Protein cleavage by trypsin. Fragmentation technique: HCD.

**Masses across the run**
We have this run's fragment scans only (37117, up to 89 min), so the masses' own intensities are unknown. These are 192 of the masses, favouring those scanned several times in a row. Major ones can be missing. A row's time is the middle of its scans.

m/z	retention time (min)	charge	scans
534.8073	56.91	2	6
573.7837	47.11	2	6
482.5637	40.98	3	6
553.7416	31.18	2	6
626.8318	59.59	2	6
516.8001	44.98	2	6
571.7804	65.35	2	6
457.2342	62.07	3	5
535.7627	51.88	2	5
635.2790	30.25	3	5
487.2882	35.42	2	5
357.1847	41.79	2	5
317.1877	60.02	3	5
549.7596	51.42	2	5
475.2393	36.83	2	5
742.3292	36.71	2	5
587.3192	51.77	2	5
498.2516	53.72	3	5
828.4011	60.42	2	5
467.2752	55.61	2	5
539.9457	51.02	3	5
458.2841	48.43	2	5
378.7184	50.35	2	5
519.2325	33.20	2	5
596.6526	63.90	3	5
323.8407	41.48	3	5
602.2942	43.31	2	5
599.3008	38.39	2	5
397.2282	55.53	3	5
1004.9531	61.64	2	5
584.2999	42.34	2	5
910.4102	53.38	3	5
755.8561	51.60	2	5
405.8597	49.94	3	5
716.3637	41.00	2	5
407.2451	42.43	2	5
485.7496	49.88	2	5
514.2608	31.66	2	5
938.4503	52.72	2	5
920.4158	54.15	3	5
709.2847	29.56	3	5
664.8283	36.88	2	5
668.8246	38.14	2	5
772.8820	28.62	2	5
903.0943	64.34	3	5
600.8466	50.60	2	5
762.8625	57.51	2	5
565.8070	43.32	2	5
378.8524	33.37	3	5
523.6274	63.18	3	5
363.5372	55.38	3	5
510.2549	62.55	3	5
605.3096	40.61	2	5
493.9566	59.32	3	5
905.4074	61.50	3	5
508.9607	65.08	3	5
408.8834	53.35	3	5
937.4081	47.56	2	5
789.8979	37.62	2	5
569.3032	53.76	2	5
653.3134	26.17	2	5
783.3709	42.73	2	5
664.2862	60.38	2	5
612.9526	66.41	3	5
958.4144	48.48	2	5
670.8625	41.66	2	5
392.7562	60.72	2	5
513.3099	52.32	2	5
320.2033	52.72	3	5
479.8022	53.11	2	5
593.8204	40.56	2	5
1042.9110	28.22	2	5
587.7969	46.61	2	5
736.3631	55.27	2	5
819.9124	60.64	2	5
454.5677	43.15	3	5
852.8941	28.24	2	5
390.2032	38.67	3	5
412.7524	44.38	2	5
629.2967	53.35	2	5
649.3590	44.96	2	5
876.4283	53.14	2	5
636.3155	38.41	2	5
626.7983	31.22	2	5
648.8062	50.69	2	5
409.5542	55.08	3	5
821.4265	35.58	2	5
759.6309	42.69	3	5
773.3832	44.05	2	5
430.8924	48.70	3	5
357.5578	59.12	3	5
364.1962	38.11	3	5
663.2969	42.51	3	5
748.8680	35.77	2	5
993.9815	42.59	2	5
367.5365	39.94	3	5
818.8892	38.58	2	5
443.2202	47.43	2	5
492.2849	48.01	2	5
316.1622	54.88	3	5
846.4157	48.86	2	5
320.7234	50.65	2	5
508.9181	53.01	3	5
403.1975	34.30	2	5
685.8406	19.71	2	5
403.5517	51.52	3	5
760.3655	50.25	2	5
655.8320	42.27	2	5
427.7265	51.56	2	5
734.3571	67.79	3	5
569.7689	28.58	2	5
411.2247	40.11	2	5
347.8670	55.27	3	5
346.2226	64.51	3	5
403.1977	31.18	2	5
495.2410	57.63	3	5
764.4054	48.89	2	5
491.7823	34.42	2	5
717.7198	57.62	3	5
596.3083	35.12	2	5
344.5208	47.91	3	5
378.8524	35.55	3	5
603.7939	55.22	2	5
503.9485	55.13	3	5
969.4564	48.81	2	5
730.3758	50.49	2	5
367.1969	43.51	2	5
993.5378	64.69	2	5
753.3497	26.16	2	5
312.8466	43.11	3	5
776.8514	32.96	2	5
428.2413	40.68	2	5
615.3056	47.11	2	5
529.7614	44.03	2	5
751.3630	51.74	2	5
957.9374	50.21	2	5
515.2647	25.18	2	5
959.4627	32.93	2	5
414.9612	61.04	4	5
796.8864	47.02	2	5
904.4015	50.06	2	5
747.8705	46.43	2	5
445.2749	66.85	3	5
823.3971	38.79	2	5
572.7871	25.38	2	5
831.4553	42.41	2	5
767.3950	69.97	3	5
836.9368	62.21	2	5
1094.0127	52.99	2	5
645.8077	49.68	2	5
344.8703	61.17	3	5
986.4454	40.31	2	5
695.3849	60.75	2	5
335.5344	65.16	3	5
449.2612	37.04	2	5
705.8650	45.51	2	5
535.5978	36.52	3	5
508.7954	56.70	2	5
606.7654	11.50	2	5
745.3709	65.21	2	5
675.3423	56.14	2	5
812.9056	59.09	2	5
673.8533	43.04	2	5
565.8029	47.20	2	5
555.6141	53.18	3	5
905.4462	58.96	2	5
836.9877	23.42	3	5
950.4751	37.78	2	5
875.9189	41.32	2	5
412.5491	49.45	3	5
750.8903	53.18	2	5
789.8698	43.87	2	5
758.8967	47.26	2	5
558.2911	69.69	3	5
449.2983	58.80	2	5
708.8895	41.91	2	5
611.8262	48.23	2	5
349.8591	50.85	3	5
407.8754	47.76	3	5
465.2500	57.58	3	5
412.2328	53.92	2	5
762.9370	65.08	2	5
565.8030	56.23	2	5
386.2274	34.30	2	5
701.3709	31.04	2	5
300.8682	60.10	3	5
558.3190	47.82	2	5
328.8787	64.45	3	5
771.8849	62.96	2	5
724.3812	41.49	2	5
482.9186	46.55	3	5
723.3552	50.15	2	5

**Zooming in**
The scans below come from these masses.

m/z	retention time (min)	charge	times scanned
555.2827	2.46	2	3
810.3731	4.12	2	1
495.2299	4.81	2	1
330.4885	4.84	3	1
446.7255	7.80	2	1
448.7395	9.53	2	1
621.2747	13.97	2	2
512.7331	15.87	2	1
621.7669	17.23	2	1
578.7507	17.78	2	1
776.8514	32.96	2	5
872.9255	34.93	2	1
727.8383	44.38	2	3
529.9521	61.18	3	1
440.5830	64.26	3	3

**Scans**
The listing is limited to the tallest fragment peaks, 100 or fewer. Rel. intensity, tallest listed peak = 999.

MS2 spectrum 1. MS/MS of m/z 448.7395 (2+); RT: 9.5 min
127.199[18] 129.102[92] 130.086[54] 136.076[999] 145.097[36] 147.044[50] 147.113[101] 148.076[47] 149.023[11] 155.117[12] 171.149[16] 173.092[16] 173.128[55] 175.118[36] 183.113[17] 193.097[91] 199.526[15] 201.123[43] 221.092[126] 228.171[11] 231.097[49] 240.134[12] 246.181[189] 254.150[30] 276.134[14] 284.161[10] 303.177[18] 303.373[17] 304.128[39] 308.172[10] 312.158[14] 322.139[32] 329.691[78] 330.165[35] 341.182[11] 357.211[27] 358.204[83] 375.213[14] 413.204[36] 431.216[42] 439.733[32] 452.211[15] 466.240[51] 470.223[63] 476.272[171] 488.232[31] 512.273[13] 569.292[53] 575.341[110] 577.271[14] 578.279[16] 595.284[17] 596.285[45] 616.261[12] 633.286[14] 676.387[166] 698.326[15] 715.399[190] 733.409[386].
Shortlist:
1. YGTVTEVK - very high
What each peak is: 147.113 y1, 246.181 y2, 476.272 y4, 575.341 y5, 676.387 y6, 733.409 y7, 221.092 b2, 322.139 b3, 129.102 y1-H2O, 130.086 y1-NH3, 228.171 y2-H2O, 357.211 y3-H2O, 329.691 y6-H2O++, 715.399 y7-H2O, 358.204 y7-H2O++, 304.128 b3-H2O, 633.286 b6-H2O, 193.097 a2, 439.733 prec-H2O++, 173.128 internal-TV-CO, 183.113 internal-TV-H2O, 201.123 internal-TV, 231.097 internal-TE, 312.158 internal-VTE-H2O, 330.165 internal-VTE, 431.216 internal-TVTE, 136.076 Imm-Y

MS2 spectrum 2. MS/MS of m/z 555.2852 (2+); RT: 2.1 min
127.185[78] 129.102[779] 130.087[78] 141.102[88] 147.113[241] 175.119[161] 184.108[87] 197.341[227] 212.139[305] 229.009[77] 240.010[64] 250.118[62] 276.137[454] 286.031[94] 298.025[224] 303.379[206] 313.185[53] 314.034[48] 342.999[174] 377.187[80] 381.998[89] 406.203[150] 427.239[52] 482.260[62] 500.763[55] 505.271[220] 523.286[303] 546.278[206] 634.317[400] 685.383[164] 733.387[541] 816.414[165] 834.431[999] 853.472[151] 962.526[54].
Shortlist:
1. M[Oxidation]KTVEVSGSR - very high
What each peak is: 175.119 y1, 406.203 y4, 505.271 y5, 634.317 y6, 733.387 y7, 834.431 y8, 962.526 y9, 276.137 b2, 377.187 b3, 816.414 y8-H2O, 212.139 b2-CH4SO, 313.185 b3-CH4SO, 523.286 prec-CH4SO++, 546.278 prec-H2O++

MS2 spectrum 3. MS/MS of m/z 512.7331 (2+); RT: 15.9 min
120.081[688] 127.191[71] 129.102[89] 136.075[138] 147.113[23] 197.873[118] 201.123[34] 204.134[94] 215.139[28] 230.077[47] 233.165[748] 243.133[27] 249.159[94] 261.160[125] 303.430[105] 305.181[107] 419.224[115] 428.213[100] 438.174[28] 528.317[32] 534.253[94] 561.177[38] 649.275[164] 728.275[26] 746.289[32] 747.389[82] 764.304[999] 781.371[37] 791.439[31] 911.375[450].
Shortlist:
1. LFDDDNTGK - very high
What each peak is: 147.113 y1, 204.134 y2, 305.181 y3, 419.224 y4, 534.253 y5, 649.275 y6, 764.304 y7, 911.375 y8, 261.160 b2, 129.102 y1-H2O, 746.289 y7-H2O, 233.165 a2, 230.077 internal-DN, 120.081 Imm-F

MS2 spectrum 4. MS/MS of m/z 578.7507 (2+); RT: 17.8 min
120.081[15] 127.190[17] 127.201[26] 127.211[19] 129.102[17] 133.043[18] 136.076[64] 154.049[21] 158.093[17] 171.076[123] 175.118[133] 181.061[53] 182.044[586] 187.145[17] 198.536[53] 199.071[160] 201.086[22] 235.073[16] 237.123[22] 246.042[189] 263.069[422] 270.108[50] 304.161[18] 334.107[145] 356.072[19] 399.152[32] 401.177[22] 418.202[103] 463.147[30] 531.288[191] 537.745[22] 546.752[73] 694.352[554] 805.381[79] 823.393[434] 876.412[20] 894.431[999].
Shortlist:
1. DM[Oxidation]AEYLNER - very high
What each peak is: 175.118 y1, 304.161 y2, 418.202 y3, 531.288 y4, 694.352 y5, 823.393 y6, 894.431 y7, 263.069 b2, 334.107 b3, 463.147 b4, 158.093 y1-NH3, 401.177 y3-NH3, 805.381 y6-H2O, 876.412 y7-H2O, 199.071 b2-CH4SO, 270.108 b3-CH4SO, 399.152 b4-CH4SO, 235.073 a2, 546.752 prec-CH4SO++, 201.086 internal-AE, 136.076 Imm-Y

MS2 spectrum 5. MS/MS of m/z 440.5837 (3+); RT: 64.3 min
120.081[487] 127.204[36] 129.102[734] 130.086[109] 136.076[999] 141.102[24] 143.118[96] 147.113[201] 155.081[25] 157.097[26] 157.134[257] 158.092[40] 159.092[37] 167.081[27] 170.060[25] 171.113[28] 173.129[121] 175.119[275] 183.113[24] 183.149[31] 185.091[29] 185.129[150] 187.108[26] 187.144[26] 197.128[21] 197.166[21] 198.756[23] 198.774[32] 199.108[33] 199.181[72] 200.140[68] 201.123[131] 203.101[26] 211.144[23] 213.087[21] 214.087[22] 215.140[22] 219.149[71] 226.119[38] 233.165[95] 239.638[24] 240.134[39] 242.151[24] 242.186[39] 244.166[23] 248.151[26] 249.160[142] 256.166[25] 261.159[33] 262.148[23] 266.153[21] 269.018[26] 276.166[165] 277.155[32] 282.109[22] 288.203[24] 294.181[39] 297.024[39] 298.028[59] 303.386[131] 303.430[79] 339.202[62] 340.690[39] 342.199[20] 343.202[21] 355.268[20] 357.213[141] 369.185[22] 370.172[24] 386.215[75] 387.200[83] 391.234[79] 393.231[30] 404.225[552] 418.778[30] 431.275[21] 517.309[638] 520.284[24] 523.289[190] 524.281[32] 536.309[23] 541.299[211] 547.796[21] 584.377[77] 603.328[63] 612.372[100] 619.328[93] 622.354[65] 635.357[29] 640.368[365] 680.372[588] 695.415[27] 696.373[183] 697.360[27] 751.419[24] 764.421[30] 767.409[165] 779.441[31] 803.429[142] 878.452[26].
Shortlist:
1. KLDPSVYLQTR - very high
What each peak is: 175.119 y1, 276.166 y2, 404.225 y3, 517.309 y4, 680.372 y5, 340.690 y5++, 779.441 y6, 242.186 b2, 357.213 b3, 541.299 b5, 640.368 b6, 803.429 b7, 158.092 y1-NH3, 386.215 y3-H2O, 387.200 y3-NH3, 339.202 b3-H2O, 523.289 b5-H2O, 262.148 b5-H2O++, 622.354 b6-H2O, 612.372 a6, 157.097 internal-PS-CO, 167.081 internal-PS-H2O, 185.091 internal-PS, 187.108 internal-SV, 213.087 internal-DP, 242.151 internal-LQ, 249.160 internal-YL-CO, 277.155 internal-YL, 136.076 Imm-Y

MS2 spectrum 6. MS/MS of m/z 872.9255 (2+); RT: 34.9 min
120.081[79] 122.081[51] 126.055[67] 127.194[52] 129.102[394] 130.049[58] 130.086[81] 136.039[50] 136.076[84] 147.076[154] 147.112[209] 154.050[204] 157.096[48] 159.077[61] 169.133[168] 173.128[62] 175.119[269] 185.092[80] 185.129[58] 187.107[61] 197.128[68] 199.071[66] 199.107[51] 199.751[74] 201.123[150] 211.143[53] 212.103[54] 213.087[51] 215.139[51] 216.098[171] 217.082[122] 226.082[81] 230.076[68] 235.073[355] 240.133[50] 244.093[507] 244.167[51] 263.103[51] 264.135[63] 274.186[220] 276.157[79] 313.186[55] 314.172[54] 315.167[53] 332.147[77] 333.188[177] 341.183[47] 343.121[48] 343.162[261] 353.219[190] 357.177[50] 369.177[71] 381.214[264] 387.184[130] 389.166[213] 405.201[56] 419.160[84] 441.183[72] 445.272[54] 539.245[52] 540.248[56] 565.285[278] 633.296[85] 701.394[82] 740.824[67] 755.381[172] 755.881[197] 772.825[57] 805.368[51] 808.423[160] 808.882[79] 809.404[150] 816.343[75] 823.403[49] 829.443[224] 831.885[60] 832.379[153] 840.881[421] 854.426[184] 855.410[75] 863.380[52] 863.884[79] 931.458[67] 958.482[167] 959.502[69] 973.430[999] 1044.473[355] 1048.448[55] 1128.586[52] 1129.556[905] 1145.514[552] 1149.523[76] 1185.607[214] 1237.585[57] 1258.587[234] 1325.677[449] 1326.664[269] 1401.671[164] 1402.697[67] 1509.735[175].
Shortlist:
1. NEVSEGGIEGAAANAQVK picked at isotope +1 - high
What each peak is: 147.112 y1, 445.272 y4, 701.394 y7, 829.443 y9, 958.482 y10, 1128.586 y12, 1185.607 y13, 1401.671 y15, 244.093 b2, 343.162 b3, 129.102 y1-H2O, 130.086 y1-NH3, 226.082 b2-H2O, 216.098 a2, 315.167 a3

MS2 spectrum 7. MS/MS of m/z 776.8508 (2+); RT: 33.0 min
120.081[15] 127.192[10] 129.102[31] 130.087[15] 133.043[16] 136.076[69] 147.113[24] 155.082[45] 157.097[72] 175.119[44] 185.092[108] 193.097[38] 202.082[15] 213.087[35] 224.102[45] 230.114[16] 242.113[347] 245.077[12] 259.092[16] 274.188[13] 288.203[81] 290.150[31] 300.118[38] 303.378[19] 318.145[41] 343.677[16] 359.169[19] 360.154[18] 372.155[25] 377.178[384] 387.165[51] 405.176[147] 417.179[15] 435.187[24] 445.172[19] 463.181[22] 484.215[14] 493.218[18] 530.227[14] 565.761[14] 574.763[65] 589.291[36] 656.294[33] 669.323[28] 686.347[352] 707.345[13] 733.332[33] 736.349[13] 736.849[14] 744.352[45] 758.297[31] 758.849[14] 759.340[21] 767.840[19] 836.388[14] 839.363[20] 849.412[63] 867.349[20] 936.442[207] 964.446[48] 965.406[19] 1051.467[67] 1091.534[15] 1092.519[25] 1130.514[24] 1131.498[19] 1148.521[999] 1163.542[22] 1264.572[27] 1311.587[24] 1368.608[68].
Shortlist:
1. SPGYPDSYPPDTTR - very high
What each peak is: 175.119 y1, 589.291 y5, 686.347 y6, 849.412 y7, 936.442 y8, 1051.467 y9, 1148.521 y10, 574.763 y10++, 1311.587 y11, 656.294 y11++, 1368.608 y12, 733.332 y13++, 185.092 b2, 242.113 b3, 405.176 b4, 867.349 b8, 669.323 y6-NH3, 1130.514 y10-H2O, 1131.498 y10-NH3, 565.761 y10-H2O++, 224.102 b3-H2O, 387.165 b4-H2O, 484.215 b5-H2O, 157.097 a2, 767.840 prec-H2O++, 155.082 internal-PG, 213.087 internal-PD, 300.118 internal-PDS, 318.145 internal-PGY, 463.181 internal-YPDS, 530.227 internal-PGYPD, 136.076 Imm-Y

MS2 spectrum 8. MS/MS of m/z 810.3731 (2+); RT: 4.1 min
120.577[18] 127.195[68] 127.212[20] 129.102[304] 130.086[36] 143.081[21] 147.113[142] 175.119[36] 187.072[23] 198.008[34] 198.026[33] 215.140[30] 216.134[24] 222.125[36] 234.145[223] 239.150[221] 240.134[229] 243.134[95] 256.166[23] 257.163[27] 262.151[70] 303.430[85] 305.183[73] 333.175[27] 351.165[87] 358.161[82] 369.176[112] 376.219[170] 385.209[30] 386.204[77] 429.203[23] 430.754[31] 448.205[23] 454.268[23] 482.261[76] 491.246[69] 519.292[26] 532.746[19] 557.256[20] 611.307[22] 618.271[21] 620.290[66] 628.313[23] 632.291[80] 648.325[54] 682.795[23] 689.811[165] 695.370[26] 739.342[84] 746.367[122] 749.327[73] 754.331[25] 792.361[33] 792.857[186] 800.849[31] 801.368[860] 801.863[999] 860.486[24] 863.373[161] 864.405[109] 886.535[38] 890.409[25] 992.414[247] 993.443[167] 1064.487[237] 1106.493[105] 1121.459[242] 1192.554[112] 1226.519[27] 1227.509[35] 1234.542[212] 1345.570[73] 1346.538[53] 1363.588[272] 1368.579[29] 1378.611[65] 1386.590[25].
Shortlist:
1. KEGASQEAGAEDAAASK - low
What each peak is: 147.113 y1, 234.145 y2, 305.183 y3, 376.219 y4, 890.409 y10, 1234.542 y13, 386.204 b4, 801.368 b8, 1386.590 b15, 129.102 y1-H2O, 130.086 y1-NH3, 216.134 y2-H2O, 1345.570 y15-NH3, 240.134 b2-H2O, 369.176 b4-NH3, 1226.519 b13-H2O, 1227.509 b13-NH3, 1368.579 b15-H2O, 801.863 prec-NH3++, 143.081 internal-AA, 187.072 internal-EG

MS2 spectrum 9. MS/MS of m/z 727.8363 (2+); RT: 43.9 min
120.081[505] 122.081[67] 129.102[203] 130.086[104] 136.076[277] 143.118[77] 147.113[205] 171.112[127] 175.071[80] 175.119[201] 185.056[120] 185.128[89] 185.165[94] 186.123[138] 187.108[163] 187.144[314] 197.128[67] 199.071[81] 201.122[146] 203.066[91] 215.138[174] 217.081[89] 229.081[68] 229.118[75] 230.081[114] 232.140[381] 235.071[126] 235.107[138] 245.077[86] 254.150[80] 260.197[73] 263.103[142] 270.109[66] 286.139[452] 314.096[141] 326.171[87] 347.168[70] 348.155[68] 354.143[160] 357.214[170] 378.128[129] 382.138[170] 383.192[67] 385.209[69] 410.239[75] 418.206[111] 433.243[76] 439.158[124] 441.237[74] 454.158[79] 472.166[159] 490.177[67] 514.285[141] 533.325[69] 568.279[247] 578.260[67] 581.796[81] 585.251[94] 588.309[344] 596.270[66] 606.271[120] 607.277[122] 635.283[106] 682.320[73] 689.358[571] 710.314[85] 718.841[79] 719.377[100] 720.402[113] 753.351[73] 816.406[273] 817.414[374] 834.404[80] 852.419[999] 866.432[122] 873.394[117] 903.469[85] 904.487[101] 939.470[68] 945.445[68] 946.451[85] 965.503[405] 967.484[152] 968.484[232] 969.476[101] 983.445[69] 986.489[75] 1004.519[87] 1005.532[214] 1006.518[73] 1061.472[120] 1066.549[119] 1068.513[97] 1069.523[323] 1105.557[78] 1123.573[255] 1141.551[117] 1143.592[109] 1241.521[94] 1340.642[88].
Shortlist:
1. DSEGTLYTGLADGR - high
What each peak is: 175.119 y1, 232.140 y2, 347.168 y3, 418.206 y4, 588.309 y6, 689.358 y7, 852.419 y8, 965.503 y9, 1066.549 y10, 1123.573 y11, 203.066 b2, 490.177 b5, 834.404 y8-H2O, 1105.557 y11-H2O, 185.056 b2-H2O, 314.096 b3-H2O, 472.166 b5-H2O, 585.251 b6-H2O, 175.071 a2, 718.841 prec-H2O++, 136.076 Imm-Y

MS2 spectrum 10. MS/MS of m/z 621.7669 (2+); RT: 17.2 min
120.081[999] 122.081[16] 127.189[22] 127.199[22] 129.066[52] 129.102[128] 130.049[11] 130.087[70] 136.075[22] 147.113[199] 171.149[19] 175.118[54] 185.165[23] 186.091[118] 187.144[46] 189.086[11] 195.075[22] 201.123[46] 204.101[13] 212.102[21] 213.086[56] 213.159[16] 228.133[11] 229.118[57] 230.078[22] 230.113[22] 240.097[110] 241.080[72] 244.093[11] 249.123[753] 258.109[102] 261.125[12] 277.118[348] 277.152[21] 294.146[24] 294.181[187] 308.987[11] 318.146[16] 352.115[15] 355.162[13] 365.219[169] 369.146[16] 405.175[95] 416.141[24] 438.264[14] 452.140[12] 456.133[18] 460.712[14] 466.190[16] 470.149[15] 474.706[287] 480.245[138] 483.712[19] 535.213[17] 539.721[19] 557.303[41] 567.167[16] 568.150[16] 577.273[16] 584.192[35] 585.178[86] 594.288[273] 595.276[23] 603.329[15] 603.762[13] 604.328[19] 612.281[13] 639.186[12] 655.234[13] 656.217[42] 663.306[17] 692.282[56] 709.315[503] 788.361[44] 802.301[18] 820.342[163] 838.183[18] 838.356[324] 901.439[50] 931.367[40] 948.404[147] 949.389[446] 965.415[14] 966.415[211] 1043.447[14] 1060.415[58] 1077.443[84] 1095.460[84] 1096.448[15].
Shortlist:
1. FEQEN[Deamidated]NDAFK - moderate
2. FEQENN[Deamidated]DAFK - very low
What each peak is, taking the likeliest candidate: 147.113 y1, 294.181 y2, 365.219 y3, 480.245 y4, 594.288 y5, 709.315 y6, 355.162 y6++, 838.356 y7, 966.415 y8, 483.712 y8++, 1095.460 y9, 277.118 b2, 405.175 b3, 129.102 y1-H2O, 130.087 y1-NH3, 277.152 y2-NH3, 692.282 y6-NH3, 820.342 y7-H2O, 948.404 y8-H2O, 949.389 y8-NH3, 474.706 y8-H2O++, 1077.443 y9-H2O, 539.721 y9-NH3++, 249.123 a2, 230.078 internal-N[Deamidated]N, 230.113 internal-EQ-CO, 240.097 internal-EQ-H2O, 258.109 internal-EQ, 416.141 internal-N[Deamidated]NDA, 120.081 Imm-F

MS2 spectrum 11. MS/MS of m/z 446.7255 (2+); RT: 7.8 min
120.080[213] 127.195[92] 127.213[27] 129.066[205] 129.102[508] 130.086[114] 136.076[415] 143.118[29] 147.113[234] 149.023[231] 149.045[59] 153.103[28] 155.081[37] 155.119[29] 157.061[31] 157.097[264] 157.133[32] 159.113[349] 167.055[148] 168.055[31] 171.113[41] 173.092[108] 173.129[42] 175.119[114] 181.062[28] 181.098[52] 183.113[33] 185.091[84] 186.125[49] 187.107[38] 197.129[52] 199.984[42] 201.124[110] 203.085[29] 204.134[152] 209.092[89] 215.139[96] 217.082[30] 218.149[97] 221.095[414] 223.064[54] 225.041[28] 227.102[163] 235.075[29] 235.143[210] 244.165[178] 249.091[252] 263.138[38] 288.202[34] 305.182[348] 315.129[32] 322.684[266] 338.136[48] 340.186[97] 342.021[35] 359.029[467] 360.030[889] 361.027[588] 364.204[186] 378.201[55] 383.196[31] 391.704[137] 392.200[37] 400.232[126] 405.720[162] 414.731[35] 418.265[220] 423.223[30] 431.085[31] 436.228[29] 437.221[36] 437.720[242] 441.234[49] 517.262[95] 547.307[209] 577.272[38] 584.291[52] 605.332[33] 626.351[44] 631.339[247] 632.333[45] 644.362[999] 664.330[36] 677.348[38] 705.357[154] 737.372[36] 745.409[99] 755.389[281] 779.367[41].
Shortlist:
1. M[Oxidation]TPEITGK - very high
What each peak is: 147.113 y1, 204.134 y2, 305.182 y3, 418.265 y4, 547.307 y5, 644.362 y6, 322.684 y6++, 745.409 y7, 249.091 b2, 129.102 y1-H2O, 130.086 y1-NH3, 186.125 y2-H2O, 187.107 y2-NH3, 201.124 y4-NH3++, 626.351 y6-H2O, 364.204 y7-H2O++, 185.091 b2-CH4SO, 221.095 a2, 437.720 prec-H2O++, 340.186 internal-PEI, 441.234 internal-TPEI

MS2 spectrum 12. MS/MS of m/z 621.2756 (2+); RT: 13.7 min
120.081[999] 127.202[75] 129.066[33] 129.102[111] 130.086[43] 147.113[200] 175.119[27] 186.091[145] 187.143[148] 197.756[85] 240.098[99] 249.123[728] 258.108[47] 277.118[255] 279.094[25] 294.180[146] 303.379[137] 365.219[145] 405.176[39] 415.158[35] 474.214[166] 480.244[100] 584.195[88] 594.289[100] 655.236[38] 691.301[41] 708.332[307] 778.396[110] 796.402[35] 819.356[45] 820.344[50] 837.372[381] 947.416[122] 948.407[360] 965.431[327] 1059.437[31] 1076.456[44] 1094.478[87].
Shortlist:
1. FEQENNDAFK - very high
What each peak is: 147.113 y1, 294.180 y2, 365.219 y3, 480.244 y4, 594.289 y5, 708.332 y6, 837.372 y7, 965.431 y8, 1094.478 y9, 277.118 b2, 405.176 b3, 129.102 y1-H2O, 130.086 y1-NH3, 691.301 y6-NH3, 819.356 y7-H2O, 820.344 y7-NH3, 947.416 y8-H2O, 948.407 y8-NH3, 474.214 y8-H2O++, 1076.456 y9-H2O, 249.123 a2, 240.098 internal-EQ-H2O, 258.108 internal-EQ, 415.158 internal-NNDA, 120.081 Imm-F

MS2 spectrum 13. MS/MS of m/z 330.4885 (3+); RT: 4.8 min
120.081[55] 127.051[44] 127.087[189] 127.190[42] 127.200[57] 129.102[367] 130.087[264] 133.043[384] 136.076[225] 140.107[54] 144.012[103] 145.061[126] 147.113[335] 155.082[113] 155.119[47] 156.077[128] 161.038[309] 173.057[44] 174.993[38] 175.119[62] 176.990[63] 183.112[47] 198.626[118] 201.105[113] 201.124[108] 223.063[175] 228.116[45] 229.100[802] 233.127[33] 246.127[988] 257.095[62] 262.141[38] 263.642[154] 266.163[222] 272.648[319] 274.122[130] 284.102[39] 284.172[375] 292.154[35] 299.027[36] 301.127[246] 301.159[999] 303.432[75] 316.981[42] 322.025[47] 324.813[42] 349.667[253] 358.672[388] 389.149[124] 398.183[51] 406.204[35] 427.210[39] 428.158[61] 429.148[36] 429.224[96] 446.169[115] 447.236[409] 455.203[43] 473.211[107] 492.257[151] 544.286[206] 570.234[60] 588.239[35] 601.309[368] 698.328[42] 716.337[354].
Shortlist:
1. C[Carbamidomethyl]IDGPYHK - very high
What each peak is: 147.113 y1, 284.172 y2, 447.236 y3, 544.286 y4, 272.648 y4++, 601.309 y5, 301.159 y5++, 716.337 y6, 358.672 y6++, 274.122 b2, 389.149 b3, 446.169 b4, 129.102 y1-H2O, 130.087 y1-NH3, 266.163 y2-H2O, 429.224 y3-H2O, 698.328 y6-H2O, 349.667 y6-H2O++, 406.204 y7-H2O++, 428.158 b4-H2O, 133.043 a1, 246.127 a2, 324.813 prec-NH3+++, 127.087 internal-GP-CO, 145.061 internal-DG-CO, 155.082 internal-GP, 173.057 internal-DG, 301.127 internal-YH, 398.183 internal-PYH, 455.203 internal-GPYH, 136.076 Imm-Y

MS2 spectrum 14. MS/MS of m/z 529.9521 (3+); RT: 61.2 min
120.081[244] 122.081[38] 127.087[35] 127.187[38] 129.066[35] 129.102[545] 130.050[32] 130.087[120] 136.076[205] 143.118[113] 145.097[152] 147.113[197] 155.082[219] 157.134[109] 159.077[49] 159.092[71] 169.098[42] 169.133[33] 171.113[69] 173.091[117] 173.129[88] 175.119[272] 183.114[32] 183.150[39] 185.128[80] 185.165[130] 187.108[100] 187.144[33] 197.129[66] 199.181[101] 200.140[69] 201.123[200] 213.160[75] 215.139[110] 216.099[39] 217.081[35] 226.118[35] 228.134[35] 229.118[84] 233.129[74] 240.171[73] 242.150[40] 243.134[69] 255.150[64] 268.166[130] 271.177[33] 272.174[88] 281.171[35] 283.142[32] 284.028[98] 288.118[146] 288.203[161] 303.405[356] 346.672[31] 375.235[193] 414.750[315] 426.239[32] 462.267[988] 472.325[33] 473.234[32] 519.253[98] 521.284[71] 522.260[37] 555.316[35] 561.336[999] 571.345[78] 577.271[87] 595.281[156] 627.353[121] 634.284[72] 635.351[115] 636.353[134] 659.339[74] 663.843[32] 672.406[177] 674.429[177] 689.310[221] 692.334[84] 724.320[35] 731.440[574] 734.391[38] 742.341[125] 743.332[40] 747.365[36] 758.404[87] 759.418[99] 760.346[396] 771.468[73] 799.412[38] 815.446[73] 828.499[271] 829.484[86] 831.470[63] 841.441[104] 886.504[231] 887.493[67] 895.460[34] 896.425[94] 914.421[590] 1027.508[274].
Shortlist:
1. KTDQTDAPGIVSSLR - very high
What each peak is: 175.119 y1, 288.203 y2, 375.235 y3, 462.267 y4, 561.336 y5, 281.171 y5++, 731.440 y7, 828.499 y8, 414.750 y8++, 173.091 b3++, 473.234 b4, 689.310 b6, 760.346 b7, 914.421 b9, 1027.508 b10, 271.177 y2-NH3, 742.341 b7-H2O, 127.087 internal-PG-CO, 143.118 internal-GI-CO, 155.082 internal-PG, 169.098 internal-AP, 171.113 internal-GI, 173.129 internal-SL-CO, 183.114 internal-SL-H2O, 185.165 internal-IV-CO, 187.108 internal-VS, 201.123 internal-SL, 213.160 internal-IV, 217.081 internal-TD, 226.118 internal-APG, 268.166 internal-PGI, 288.118 internal-TDA

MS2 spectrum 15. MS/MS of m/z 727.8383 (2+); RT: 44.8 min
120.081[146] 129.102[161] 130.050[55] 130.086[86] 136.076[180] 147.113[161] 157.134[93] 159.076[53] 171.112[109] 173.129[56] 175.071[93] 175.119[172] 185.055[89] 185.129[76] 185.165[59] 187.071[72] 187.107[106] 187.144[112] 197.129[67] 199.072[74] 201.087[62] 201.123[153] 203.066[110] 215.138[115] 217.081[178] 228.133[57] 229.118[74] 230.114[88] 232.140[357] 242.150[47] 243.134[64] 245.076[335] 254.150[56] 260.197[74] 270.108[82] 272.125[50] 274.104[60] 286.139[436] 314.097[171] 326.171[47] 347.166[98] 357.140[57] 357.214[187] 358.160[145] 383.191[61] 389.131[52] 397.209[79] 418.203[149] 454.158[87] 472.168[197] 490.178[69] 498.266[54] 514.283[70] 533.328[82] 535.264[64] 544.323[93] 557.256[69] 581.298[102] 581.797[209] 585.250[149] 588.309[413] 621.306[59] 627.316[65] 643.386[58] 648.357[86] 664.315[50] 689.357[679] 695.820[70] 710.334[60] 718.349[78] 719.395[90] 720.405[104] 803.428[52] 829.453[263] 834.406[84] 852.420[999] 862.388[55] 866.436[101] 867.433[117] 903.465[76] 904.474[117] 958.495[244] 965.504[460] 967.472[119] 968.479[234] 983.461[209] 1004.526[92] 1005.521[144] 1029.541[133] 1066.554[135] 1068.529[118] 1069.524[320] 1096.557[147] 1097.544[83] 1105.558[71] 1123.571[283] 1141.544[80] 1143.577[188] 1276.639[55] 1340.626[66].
The same precursor as scan 9. Recurring here: that scan's y3, y4, y6, y7, y8, y9, y10 and y11.
Shortlist:
1. DSEGTLYTGLADGR - very high
What each peak is: 175.119 y1, 232.140 y2, 347.166 y3, 418.203 y4, 588.309 y6, 689.357 y7, 852.420 y8, 965.504 y9, 1066.554 y10, 1123.571 y11, 203.066 b2, 389.131 b4, 490.178 b5, 834.406 y8-H2O, 1105.558 y11-H2O, 185.055 b2-H2O, 314.097 b3-H2O, 472.168 b5-H2O, 585.250 b6-H2O, 175.071 a2, 242.150 internal-GLA, 274.104 internal-SEG, 136.076 Imm-Y

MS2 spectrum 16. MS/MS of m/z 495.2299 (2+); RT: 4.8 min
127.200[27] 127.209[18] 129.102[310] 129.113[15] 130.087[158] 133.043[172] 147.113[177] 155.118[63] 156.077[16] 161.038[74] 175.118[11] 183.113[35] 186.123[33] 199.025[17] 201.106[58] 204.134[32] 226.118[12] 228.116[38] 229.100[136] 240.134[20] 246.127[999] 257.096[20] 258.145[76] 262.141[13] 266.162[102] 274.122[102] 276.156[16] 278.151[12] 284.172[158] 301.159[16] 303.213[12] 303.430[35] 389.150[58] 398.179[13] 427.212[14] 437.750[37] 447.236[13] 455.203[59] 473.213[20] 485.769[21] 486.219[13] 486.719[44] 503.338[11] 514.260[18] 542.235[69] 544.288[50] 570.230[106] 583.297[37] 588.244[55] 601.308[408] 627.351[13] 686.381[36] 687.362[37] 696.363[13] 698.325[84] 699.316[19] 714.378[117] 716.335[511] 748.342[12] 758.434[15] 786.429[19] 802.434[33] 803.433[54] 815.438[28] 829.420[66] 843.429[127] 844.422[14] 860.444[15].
Same neutral mass as scan 13, at another charge and at about the same time. The peaks in common include that scan's b3, y1, y2, y3, y4, y5, y5++ and y6.
Shortlist:
1. C[Carbamidomethyl]IDGPYHK - very high
What each peak is: 147.113 y1, 284.172 y2, 447.236 y3, 544.288 y4, 601.308 y5, 301.159 y5++, 716.335 y6, 829.420 y7, 274.122 b2, 389.150 b3, 129.102 y1-H2O, 130.087 y1-NH3, 266.162 y2-H2O, 698.325 y6-H2O, 699.316 y6-NH3, 133.043 a1, 246.127 a2, 486.219 prec-H2O++, 486.719 prec-NH3++, 455.203 internal-GPYH

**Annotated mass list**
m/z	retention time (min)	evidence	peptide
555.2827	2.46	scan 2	M[Oxidation]KTVEVSGSR
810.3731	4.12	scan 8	KEGASQEAGAEDAAASK (uncertain)
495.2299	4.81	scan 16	C[Carbamidomethyl]IDGPYHK
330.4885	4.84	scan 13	C[Carbamidomethyl]IDGPYHK
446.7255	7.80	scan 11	M[Oxidation]TPEITGK
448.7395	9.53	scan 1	YGTVTEVK
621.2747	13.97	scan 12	FEQENNDAFK
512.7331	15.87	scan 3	LFDDDNTGK
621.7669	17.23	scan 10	FEQEN[Deamidated]NDAFK (site uncertain)
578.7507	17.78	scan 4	DM[Oxidation]AEYLNER
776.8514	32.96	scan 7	SPGYPDSYPPDTTR
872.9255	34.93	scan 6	NEVSEGGIEGAAANAQVK picked at isotope +1
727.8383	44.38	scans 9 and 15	DSEGTLYTGLADGR
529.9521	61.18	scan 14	KTDQTDAPGIVSSLR
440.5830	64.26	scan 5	KLDPSVYLQTR